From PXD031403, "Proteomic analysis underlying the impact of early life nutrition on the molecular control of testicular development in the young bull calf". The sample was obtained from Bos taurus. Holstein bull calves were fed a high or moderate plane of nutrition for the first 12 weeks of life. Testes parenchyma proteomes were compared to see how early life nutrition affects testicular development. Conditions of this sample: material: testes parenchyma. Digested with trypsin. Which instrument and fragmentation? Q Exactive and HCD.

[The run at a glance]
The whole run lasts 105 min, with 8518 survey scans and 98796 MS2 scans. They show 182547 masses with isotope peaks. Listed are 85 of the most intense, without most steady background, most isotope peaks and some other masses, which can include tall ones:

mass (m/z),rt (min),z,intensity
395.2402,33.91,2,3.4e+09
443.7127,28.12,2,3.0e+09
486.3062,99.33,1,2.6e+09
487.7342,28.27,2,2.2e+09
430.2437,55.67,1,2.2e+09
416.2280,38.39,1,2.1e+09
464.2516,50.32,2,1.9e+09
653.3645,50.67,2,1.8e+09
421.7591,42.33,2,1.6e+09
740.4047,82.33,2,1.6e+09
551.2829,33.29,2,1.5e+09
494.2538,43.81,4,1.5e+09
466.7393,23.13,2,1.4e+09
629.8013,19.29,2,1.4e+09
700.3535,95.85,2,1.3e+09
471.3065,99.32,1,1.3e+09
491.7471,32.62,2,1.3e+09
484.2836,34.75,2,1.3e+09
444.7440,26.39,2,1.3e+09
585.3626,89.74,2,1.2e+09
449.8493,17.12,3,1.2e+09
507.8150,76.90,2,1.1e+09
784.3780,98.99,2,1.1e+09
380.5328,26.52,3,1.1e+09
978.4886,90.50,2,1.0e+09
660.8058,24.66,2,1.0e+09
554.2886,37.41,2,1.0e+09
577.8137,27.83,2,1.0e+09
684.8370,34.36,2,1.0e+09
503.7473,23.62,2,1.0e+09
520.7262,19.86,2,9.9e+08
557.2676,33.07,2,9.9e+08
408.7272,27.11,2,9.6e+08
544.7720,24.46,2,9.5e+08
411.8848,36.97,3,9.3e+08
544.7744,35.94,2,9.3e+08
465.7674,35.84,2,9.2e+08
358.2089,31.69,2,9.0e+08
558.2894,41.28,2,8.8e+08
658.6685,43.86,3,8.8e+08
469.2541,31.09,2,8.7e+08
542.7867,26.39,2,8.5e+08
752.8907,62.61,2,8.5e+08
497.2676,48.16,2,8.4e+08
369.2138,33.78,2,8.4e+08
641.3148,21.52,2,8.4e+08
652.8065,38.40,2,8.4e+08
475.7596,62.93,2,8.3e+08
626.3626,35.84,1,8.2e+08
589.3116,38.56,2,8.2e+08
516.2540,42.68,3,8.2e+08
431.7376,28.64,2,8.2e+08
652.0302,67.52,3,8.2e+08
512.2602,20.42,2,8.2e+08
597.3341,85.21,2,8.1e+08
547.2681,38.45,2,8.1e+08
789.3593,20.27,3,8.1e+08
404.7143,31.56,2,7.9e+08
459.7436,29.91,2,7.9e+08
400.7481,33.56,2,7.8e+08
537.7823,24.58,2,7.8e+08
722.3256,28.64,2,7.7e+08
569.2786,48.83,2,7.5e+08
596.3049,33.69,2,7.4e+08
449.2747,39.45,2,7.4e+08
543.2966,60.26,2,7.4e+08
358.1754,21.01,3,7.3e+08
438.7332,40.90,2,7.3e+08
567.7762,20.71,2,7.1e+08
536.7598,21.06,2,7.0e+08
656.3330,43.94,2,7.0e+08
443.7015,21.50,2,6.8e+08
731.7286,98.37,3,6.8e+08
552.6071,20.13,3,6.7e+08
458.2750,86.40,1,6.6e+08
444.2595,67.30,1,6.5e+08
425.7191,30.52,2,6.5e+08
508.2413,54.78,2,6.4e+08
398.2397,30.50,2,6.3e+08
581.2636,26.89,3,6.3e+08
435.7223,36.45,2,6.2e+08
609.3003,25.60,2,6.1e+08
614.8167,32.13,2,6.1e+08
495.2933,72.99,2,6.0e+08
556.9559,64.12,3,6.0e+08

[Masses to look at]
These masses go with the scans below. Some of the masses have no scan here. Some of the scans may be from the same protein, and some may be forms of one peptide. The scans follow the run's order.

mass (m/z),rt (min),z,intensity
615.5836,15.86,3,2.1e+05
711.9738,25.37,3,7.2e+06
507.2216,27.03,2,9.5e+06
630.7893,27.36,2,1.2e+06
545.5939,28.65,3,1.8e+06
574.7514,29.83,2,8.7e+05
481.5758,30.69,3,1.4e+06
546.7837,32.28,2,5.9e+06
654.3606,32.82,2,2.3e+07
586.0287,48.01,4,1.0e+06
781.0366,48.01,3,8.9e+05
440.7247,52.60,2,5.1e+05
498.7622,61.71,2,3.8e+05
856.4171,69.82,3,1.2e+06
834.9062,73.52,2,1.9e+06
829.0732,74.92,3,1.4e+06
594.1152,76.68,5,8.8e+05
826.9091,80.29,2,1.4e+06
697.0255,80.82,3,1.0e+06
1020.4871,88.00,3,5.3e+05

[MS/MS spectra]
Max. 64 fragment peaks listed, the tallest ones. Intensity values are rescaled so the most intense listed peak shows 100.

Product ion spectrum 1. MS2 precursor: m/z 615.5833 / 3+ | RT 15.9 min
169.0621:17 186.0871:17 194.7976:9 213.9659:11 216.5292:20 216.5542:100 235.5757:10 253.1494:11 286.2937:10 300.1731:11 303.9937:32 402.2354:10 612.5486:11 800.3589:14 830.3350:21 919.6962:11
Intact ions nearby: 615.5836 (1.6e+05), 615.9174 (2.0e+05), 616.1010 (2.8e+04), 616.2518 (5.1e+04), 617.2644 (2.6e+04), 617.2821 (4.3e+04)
First choice: GQGPDEAM[Oxidation]DGASGENEHK
Estimated confidence: 60%
Protein: Inositol 1,4,5-trisphosphate-gated calcium channel ITPR1 (ITPR1, Q9TU34), if the peptide is right
Fragment matches: 800.3589 = y7, 830.3350 = y16++, 186.0871 = b2, 169.0621 = b2-NH3

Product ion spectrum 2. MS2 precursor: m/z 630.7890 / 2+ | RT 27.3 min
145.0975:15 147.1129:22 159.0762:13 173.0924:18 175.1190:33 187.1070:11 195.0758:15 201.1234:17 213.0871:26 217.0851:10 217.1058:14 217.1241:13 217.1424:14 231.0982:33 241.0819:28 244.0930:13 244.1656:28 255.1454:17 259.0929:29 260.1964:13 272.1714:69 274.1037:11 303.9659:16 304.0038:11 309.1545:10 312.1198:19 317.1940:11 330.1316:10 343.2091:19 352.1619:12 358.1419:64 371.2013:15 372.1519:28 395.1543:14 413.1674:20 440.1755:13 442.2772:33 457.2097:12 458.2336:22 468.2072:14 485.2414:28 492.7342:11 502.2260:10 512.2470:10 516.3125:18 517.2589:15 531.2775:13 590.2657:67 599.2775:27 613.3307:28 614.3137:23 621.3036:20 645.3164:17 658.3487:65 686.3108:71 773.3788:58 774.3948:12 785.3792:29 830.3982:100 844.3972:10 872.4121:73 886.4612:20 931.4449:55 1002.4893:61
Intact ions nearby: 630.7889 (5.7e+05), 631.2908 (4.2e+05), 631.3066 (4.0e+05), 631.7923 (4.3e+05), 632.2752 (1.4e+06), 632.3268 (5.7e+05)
First choice: EEATGDSEGLPR
Estimated confidence: 99%
Protein: DNA excision repair protein ERCC-5 (ERCC5, Q3B7N6)
Fragment matches: 175.1190 = y1, 272.1714 = y2, 442.2772 = y4, 658.3487 = y6, 773.3788 = y7, 830.3982 = y8, 931.4449 = y9, 1002.4893 = y10, 259.0929 = b2, 330.1316 = b3, 255.1454 = y2-NH3, 492.7342 = y10-H2O++, 241.0819 = b2-H2O, 312.1198 = b3-H2O, 413.1674 = b4-H2O, 231.0982 = a2, 274.1037 = int TGD

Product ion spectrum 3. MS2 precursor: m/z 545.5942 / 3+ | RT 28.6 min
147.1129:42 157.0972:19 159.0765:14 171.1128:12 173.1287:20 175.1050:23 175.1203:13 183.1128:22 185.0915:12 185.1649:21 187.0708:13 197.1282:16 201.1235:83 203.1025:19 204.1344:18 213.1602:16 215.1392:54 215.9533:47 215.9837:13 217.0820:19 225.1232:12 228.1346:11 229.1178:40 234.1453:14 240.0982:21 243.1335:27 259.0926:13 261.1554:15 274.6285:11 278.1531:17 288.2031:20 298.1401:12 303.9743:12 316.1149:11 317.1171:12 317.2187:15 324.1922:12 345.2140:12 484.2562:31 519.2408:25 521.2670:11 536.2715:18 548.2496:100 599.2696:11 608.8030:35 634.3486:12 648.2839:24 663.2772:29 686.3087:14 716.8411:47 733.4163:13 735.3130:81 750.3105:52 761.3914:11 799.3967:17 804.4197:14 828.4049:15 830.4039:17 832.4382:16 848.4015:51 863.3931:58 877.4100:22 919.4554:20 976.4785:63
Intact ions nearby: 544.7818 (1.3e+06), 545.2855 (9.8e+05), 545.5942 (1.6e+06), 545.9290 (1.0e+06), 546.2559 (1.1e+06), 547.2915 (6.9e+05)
First choice: TTSESSTLNHEAVMK
Estimated confidence: 90%
Protein: Deoxynucleotidyltransferase terminal-interacting protein 2 (DNTTIP2, Q0P5H2)
Fragment matches: 147.1129 = y1, 278.1531 = y2, 828.4049 = y7, 608.8030 = y11++, 716.8411 = y13++, 203.1025 = b2, 185.0915 = b2-H2O, 175.1050 = a2
Probably co-isolated: EVLSDPEM[Oxidation]R, charge 2, m/z 546.26; its peaks: 175.1203 = y1, 229.1178 = b2, 548.2496 = y4, 663.2772 = y5, 750.3105 = y6, 863.3931 = y7

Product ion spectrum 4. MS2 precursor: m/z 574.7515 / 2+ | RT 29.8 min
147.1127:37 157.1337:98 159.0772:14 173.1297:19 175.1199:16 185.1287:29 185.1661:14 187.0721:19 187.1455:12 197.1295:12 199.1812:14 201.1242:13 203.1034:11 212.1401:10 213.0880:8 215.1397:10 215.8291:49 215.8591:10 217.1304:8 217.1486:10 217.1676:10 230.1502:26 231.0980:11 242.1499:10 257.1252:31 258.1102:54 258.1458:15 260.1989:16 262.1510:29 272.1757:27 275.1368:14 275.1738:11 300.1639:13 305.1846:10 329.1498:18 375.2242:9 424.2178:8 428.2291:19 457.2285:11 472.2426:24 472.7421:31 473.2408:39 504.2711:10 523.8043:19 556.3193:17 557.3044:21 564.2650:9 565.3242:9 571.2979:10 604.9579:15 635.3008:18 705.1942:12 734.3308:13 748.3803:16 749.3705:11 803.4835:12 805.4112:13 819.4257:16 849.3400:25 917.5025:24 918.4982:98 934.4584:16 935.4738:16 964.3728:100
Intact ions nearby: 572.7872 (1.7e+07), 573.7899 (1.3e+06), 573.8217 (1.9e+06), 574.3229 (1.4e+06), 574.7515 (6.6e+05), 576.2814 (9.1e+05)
First choice: ALDDDDEDLK
Estimated confidence: 99%
Protein: DNA excision repair protein ERCC-5 (ERCC5, Q3B7N6)
Fragment matches: 147.1127 = y1, 260.1989 = y2, 375.2242 = y3, 504.2711 = y4, 734.3308 = y6, 849.3400 = y7, 964.3728 = y8, 185.1287 = b2, 157.1337 = a2

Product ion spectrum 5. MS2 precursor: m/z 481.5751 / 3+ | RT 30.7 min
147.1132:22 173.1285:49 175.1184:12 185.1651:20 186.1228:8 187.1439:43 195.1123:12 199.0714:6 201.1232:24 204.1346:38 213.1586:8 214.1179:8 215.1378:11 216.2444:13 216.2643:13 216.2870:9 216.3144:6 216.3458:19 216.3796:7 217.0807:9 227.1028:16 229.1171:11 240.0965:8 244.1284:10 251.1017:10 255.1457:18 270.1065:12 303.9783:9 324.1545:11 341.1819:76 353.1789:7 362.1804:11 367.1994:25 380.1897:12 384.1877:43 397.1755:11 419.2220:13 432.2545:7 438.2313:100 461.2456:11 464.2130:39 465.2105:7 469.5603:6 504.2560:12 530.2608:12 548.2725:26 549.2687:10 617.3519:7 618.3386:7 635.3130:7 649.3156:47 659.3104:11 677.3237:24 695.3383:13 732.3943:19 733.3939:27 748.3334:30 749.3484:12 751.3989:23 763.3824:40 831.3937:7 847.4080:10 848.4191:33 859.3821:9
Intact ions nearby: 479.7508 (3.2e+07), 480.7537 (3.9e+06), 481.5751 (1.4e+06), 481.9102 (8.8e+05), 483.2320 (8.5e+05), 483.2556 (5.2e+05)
First choice: EIHVSEVTENSAK
Estimated confidence: 99%
Protein: Collagen alpha-3(VI) chain (COL6A3, E1BB91)
Fragment matches: 147.1132 = y1, 419.2220 = y4, 548.2725 = y5, 649.3156 = y6, 380.1897 = b3, 695.3383 = b6, 201.1232 = y2-NH3, 530.2608 = y5-H2O, 362.1804 = b3-H2O, 461.2456 = b4-H2O, 677.3237 = b6-H2O, 215.1378 = a2

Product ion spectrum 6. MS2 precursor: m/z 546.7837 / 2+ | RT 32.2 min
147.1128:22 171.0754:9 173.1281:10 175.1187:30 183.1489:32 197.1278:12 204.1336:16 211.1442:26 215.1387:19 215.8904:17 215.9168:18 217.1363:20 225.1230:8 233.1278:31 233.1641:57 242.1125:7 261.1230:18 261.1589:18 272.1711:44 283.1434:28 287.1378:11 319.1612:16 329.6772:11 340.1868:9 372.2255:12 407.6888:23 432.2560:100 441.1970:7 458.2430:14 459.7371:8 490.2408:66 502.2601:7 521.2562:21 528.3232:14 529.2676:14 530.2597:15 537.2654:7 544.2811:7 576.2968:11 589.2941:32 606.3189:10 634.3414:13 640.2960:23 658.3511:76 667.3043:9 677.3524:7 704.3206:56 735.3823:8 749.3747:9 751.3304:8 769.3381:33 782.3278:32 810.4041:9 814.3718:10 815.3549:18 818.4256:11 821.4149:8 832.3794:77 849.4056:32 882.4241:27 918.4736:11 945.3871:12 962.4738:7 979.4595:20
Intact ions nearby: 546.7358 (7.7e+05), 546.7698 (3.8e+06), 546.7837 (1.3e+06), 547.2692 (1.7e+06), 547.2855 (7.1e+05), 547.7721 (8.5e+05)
First choice: LPLEGSTM[Oxidation]TK
Estimated confidence: 99%
Protein: Nidogen-1 (NID1, A6QNS6)
Fragment matches: 147.1128 = y1, 640.2960 = y6, 769.3381 = y7, 882.4241 = y8, 490.2408 = y9++, 211.1442 = b2, 576.2968 = y6-CH4SO, 751.3304 = y7-H2O, 818.4256 = y8-CH4SO, 458.2430 = y9-CH4SO++, 183.1489 = a2

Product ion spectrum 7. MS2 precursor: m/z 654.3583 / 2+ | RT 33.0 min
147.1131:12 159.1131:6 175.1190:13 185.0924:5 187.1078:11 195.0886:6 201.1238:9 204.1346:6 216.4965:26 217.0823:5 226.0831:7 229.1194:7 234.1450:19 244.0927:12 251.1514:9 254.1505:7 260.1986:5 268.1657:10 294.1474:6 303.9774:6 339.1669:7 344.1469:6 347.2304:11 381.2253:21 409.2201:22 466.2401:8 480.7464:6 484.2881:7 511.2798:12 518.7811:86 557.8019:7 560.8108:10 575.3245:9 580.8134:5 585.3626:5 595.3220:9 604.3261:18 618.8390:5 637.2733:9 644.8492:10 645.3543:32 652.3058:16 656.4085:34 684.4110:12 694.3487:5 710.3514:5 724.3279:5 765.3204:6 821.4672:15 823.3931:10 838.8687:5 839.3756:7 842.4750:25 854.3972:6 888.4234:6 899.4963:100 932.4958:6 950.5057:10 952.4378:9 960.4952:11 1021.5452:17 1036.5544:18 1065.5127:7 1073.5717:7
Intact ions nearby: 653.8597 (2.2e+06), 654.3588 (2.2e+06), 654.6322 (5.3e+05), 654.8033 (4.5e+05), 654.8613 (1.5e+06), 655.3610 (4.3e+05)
First choice: ASLHGGEPATIVR
Estimated confidence: 99%
Protein: Nidogen-1 (NID1, A6QNS6)
Fragment matches: 175.1190 = y1, 656.4085 = y6, 842.4750 = y8, 899.4963 = y9, 1036.5544 = y10, 518.7811 = y10++, 575.3245 = y11++, 618.8390 = y12++, 409.2201 = b4, 466.2401 = b5, 652.3058 = b7, 254.1505 = b3-H2O, 381.2253 = a4, 645.3543 = precursor-H2O++, 195.0886 = int HG, 201.1238 = int SL, 226.0831 = int GGE-H2O, 244.0927 = int GGE, 251.1514 = int LH

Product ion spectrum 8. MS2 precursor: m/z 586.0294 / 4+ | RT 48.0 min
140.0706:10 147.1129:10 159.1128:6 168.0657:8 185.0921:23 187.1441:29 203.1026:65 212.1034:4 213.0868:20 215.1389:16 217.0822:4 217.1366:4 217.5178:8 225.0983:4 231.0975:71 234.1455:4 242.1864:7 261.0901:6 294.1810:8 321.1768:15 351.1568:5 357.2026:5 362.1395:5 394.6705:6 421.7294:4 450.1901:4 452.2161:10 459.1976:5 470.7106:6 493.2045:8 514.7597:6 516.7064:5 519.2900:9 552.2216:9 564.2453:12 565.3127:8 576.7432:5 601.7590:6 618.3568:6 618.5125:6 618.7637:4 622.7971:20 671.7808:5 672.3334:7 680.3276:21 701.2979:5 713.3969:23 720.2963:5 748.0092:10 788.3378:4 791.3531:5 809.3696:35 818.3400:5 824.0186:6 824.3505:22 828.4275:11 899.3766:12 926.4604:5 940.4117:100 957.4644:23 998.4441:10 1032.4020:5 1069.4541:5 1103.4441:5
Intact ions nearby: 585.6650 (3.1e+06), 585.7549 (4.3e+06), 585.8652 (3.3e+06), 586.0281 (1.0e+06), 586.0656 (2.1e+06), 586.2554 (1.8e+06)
First choice: VSESHTEEVVSEADSHVSGISR
Estimated confidence: 90%
Protein: Deoxynucleotidyltransferase terminal-interacting protein 2 (DNTTIP2, Q0P5H2)
Fragment matches: 519.2900 = y5, 618.3568 = y6, 421.7294 = y8++, 957.4644 = y9, 514.7597 = y10++, 622.7971 = y12++, 672.3334 = y13++, 748.0092 = y21+++, 899.3766 = b8, 450.1901 = b8++, 998.4441 = b9, 159.1128 = a2
Probably co-isolated: TEMEDLMSSK, charge 2, m/z 585.75; its peaks: 147.1129 = y1, 231.0975 = b2, 234.1455 = y2, 321.1768 = y3, 362.1395 = b3, 452.2161 = y4, 680.3276 = y6, 809.3696 = y7, 940.4117 = y8, 1069.4541 = y9

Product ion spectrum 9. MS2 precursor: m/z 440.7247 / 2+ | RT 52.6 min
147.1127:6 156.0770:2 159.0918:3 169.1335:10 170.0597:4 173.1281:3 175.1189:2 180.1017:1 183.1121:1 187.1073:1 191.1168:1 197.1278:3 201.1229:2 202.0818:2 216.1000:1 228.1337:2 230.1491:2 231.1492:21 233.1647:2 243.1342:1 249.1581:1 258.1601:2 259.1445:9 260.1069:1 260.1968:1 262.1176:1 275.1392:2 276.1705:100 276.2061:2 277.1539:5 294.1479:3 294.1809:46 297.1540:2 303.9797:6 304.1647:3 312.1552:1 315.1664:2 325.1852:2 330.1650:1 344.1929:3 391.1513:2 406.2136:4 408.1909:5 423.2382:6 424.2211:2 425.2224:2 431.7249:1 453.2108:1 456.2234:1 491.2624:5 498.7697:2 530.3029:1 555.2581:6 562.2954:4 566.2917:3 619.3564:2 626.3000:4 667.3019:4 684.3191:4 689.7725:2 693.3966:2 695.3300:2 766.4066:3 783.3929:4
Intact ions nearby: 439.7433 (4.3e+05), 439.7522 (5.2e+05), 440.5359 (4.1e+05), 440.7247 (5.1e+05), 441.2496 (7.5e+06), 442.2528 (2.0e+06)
First choice: PVQMMFK
Estimated confidence: 98%
Protein: Serpin B6 (SERPINB6, O02739)
Fragment matches: 147.1127 = y1, 294.1809 = y2, 425.2224 = y3, 684.3191 = y5, 783.3929 = y6, 197.1278 = b2, 325.1852 = b3, 456.2234 = b4, 276.1705 = y2-H2O, 277.1539 = y2-NH3, 408.1909 = y3-NH3, 667.3019 = y5-NH3, 169.1335 = a2, 431.7249 = precursor-H2O++

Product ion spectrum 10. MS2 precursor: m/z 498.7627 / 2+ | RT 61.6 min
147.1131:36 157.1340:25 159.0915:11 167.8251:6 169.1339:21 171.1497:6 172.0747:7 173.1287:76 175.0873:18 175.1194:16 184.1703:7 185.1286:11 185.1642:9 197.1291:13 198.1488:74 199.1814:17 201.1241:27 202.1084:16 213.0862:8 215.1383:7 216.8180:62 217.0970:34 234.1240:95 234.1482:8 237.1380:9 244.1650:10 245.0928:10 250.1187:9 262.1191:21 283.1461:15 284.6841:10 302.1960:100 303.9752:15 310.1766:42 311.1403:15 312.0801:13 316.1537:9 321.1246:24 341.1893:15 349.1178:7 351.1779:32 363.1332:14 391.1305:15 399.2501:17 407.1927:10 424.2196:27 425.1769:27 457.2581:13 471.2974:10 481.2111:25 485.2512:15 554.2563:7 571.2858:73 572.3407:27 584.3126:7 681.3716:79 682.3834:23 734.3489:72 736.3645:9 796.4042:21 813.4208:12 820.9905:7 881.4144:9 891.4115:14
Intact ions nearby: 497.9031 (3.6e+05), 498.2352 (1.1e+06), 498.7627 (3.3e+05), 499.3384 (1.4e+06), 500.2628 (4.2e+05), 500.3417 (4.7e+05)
First choice: SLDPVFYR
Estimated confidence: 99%
Protein: Protocadherin gamma-C3 (PCDHGC3, F6QAZ2)
Fragment matches: 175.1194 = y1, 485.2512 = y3, 584.3126 = y4, 681.3716 = y5, 341.1893 = y5++, 796.4042 = y6, 201.1241 = b2, 316.1537 = b3, 173.1287 = a2

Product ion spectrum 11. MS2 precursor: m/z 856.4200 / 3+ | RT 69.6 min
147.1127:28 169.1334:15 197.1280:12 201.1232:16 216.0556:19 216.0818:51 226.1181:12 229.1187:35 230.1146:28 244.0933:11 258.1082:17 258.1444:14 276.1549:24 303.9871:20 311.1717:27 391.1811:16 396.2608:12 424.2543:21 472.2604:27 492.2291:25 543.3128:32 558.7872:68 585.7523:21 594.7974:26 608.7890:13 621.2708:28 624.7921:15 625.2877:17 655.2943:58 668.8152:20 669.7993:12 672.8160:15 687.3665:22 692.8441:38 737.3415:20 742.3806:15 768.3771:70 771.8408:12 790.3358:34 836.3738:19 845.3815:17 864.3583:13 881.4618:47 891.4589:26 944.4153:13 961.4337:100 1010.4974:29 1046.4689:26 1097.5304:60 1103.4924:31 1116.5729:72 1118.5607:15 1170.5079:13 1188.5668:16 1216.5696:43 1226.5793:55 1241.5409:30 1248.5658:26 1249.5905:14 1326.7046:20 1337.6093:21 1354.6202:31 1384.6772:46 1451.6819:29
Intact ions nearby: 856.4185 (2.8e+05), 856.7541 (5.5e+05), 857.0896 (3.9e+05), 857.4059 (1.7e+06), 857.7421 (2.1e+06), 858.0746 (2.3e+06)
First choice: SSSDRGEAPGPEAPIPQGFPENLSK
Estimated confidence: 90%
Protein: 2-aminoethanethiol dioxygenase (ADO, G3MZK0)
Fragment matches: 147.1127 = y1, 687.3665 = y6, 891.4589 = y8, 1116.5729 = y10, 558.7872 = y10++, 1326.7046 = y12, 790.3358 = b8, 944.4153 = b10, 1170.5079 = b12, 585.7523 = b12++, 1241.5409 = b13, 621.2708 = b13++, 669.7993 = b14++, 1451.6819 = b15, 1188.5668 = y23-NH3++, 244.0933 = b3-H2O, 226.1181 = int APG, 258.1082 = int GEA

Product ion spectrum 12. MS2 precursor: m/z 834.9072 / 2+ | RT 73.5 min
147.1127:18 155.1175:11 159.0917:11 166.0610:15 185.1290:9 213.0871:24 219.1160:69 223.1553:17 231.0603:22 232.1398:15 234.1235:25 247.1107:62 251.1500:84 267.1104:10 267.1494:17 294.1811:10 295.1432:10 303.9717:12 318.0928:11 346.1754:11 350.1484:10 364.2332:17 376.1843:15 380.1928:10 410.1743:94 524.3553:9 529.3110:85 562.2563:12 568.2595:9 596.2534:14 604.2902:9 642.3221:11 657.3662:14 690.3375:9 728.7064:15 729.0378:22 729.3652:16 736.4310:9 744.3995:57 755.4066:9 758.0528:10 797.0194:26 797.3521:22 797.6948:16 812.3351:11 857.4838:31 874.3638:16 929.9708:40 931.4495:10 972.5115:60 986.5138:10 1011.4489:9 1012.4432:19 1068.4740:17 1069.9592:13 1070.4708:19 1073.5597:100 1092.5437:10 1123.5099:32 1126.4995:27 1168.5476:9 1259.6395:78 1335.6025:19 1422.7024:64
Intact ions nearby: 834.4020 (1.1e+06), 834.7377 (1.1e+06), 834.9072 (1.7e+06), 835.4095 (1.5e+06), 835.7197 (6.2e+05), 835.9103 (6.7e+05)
First choice: M[Oxidation]VYWTDISQPSIGR
Estimated confidence: 99%
Protein: Nidogen-1 (NID1, A6QNS6)
Fragment matches: 232.1398 = y2, 529.3110 = y5, 657.3662 = y6, 744.3995 = y7, 857.4838 = y8, 972.5115 = y9, 1073.5597 = y10, 1259.6395 = y11, 1422.7024 = y12, 247.1107 = b2, 410.1743 = b3, 596.2534 = b4, 812.3351 = b6, 1012.4432 = b8, 346.1754 = b3-CH4SO, 219.1160 = a2, 568.2595 = a4, 350.1484 = int YW, 159.0917 = Imm-W

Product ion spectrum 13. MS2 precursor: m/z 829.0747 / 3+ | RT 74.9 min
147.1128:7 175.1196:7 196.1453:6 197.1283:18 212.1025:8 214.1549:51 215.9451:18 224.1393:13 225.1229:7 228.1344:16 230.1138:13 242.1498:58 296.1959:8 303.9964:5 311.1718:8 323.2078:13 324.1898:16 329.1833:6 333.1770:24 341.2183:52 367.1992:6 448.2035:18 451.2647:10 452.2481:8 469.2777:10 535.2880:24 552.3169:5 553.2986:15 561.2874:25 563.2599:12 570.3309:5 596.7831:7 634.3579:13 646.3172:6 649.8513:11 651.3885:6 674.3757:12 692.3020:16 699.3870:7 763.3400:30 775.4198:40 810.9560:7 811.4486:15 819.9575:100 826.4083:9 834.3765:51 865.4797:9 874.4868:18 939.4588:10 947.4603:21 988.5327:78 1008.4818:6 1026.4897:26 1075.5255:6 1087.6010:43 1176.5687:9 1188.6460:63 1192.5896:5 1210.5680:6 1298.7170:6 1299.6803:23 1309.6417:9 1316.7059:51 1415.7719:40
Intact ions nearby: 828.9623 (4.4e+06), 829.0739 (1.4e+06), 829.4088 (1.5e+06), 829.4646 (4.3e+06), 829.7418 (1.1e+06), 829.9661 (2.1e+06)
First choice: VYYREDLSPSVTQLAAEC[Carbamidomethyl]VQ[Deamidated]R
Estimated confidence: 98%
Protein: Nidogen-1 (NID1, A6QNS6)
Fragment matches: 175.1196 = y1, 563.2599 = y4, 692.3020 = y5, 763.3400 = y6, 834.3765 = y7, 947.4603 = y8, 1075.5255 = y9, 1176.5687 = y10, 939.4588 = b7, 1026.4897 = b8, 1210.5680 = b10, 1309.6417 = b11, 1008.4818 = b8-H2O, 596.7831 = b10-H2O++, 646.3172 = b11-H2O++

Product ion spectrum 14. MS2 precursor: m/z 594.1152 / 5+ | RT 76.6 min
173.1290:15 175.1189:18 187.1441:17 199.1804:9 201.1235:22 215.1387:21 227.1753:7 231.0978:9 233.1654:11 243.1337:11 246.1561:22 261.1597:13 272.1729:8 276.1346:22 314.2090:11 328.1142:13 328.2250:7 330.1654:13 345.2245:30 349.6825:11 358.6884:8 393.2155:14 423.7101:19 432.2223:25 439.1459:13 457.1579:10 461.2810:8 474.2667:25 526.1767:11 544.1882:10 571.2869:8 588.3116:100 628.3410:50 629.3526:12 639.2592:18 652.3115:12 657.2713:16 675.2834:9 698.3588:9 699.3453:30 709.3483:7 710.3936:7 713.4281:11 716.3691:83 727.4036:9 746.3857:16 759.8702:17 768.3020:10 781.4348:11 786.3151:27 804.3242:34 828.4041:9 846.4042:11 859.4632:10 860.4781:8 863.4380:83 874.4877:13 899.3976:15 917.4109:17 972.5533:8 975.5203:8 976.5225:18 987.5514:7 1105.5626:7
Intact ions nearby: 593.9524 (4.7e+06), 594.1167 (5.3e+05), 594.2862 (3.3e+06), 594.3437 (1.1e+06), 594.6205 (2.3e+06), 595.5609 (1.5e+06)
First choice: ASLHGGEPATIVRQDLGSPEGIALDHLGR
Estimated confidence: 60%
Protein: Nidogen-1 (NID1, A6QNS6), if the peptide is right
Fragment matches: 175.1189 = y1, 345.2245 = y3, 710.3936 = y6, 781.4348 = y7, 393.2155 = y11+++, 652.3115 = b7

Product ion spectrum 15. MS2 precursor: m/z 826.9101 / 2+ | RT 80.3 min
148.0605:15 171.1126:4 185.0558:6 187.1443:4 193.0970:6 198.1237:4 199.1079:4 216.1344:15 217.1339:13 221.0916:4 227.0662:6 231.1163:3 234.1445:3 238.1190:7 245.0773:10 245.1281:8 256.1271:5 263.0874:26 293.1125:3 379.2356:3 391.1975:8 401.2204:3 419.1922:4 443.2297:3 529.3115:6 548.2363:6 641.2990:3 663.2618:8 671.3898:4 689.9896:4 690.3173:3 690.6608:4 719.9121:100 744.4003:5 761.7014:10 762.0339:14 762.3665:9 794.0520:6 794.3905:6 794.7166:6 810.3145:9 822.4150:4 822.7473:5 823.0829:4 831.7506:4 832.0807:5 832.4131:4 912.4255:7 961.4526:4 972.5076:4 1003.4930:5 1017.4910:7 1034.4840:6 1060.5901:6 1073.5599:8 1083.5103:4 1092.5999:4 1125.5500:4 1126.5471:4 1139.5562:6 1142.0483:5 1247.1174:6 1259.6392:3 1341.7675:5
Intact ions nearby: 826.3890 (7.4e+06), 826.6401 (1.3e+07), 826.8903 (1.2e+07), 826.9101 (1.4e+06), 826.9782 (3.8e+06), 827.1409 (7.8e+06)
Against scan 12, this peptide measures about 15.99 Da lighter. Recurring here: scan 12's y5, y7, y9, y10 and y11. Moved by the same mass: that scan's b2 to 231.1163.
First choice: MVYWTDISQPSIGR
Estimated confidence: 90%
Protein: Nidogen-1 (NID1, A6QNS6)
Fragment matches: 529.3115 = y5, 744.4003 = y7, 972.5076 = y9, 1073.5599 = y10, 1259.6392 = y11, 231.1163 = b2

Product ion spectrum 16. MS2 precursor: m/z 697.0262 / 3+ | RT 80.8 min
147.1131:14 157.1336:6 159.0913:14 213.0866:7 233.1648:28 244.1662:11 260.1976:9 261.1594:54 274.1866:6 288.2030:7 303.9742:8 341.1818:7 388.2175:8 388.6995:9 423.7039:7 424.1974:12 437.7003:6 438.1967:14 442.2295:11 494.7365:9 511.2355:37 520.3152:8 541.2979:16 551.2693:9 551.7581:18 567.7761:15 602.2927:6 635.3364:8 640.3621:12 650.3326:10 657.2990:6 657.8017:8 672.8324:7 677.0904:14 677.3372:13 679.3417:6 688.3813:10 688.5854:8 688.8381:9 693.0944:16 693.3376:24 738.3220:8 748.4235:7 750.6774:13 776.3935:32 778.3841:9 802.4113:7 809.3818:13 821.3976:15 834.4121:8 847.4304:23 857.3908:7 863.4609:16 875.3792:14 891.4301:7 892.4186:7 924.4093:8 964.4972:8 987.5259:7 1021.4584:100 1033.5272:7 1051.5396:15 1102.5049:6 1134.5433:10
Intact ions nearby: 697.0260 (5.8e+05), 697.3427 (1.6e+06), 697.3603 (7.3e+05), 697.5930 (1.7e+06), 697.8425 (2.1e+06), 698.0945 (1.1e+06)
First choice: PSSAVVVTWESVAPYQGPSK
Estimated confidence: 90%
Protein: Nidogen-1 (NID1, A6QNS6)
Fragment matches: 147.1131 = y1, 388.2175 = y4, 679.3417 = y6, 776.3935 = y7, 388.6995 = y7++, 847.4304 = y8, 1033.5272 = y10, 442.2295 = b5, 541.2979 = b6, 640.3621 = b7, 159.0913 = Imm-W

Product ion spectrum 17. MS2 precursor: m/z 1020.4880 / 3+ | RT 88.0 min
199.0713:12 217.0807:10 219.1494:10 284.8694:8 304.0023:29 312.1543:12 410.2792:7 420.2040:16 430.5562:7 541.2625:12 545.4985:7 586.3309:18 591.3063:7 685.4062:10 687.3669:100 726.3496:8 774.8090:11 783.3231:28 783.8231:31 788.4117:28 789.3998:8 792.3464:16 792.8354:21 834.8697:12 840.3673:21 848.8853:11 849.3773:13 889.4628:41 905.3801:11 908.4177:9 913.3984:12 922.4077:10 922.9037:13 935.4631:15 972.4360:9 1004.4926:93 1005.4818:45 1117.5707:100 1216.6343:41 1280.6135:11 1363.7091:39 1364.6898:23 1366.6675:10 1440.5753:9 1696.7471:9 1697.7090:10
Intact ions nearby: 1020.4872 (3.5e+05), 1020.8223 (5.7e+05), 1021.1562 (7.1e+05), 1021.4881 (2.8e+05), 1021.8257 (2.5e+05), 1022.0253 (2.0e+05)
First choice: ESLNGDSENLSHDNALFVIDTTPGLSADK
Estimated confidence: 90%
Protein: Deoxynucleotidyltransferase terminal-interacting protein 2 (DNTTIP2, Q0P5H2)
Fragment matches: 420.2040 = y4, 687.3669 = y7, 788.4117 = y8, 889.4628 = y9, 1004.4926 = y10, 1117.5707 = y11, 1216.6343 = y12, 1363.7091 = y13, 217.0807 = b2, 792.3464 = b15++, 1696.7471 = b16, 848.8853 = b16++, 922.4077 = b17++, 199.0713 = b2-H2O, 312.1543 = b3-H2O, 783.3231 = b15-H2O++, 783.8231 = b15-NH3++, 840.3673 = b16-NH3++, 913.3984 = b17-H2O++, 541.2625 = int PGLSAD, 922.9037 = b17++ isotope

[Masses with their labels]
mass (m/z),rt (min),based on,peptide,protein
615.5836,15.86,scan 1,GQGPDEAM[Oxidation]DGASGENEHK (uncertain),"ITPR1, if the peptide is right"
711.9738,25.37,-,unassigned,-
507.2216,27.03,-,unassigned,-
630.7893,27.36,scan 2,EEATGDSEGLPR,ERCC5
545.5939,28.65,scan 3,TTSESSTLNHEAVMK,DNTTIP2
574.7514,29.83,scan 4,ALDDDDEDLK,ERCC5
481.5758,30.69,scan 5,EIHVSEVTENSAK,COL6A3
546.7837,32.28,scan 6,LPLEGSTM[Oxidation]TK,NID1
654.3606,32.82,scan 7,ASLHGGEPATIVR,NID1
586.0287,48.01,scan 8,VSESHTEEVVSEADSHVSGISR,DNTTIP2
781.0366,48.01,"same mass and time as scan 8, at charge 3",VSESHTEEVVSEADSHVSGISR,DNTTIP2
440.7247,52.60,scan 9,PVQMMFK,SERPINB6
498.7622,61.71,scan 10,SLDPVFYR,PCDHGC3
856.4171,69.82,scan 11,SSSDRGEAPGPEAPIPQGFPENLSK,ADO
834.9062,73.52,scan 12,M[Oxidation]VYWTDISQPSIGR,NID1
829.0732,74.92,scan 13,VYYREDLSPSVTQLAAEC[Carbamidomethyl]VQ[Deamidated]R,NID1
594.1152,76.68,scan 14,ASLHGGEPATIVRQDLGSPEGIALDHLGR (uncertain),"NID1, if the peptide is right"
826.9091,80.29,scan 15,MVYWTDISQPSIGR,NID1
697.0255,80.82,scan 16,PSSAVVVTWESVAPYQGPSK,NID1
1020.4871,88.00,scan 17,ESLNGDSENLSHDNALFVIDTTPGLSADK,DNTTIP2

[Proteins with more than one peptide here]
- Scans 2 and 4: 2 peptides of DNA excision repair protein ERCC-5 (ERCC5, Q3B7N6). These scans cover residues 394-403 and 706-717 of its 1201 residues.
- Scans 3, 8 and 17: 3 peptides of Deoxynucleotidyltransferase terminal-interacting protein 2 (DNTTIP2, Q0P5H2). These scans cover residues 129-150, 357-371 and 483-511 of its 766 residues.
- Scans 6, 7, 12, 13, 15 and 16: 5 peptides of Nidogen-1 (NID1, A6QNS6). These scans cover residues 120-140, 149-168, 951-960 and 985-1011 of its 1241 residues. Scan 14 may belong here too.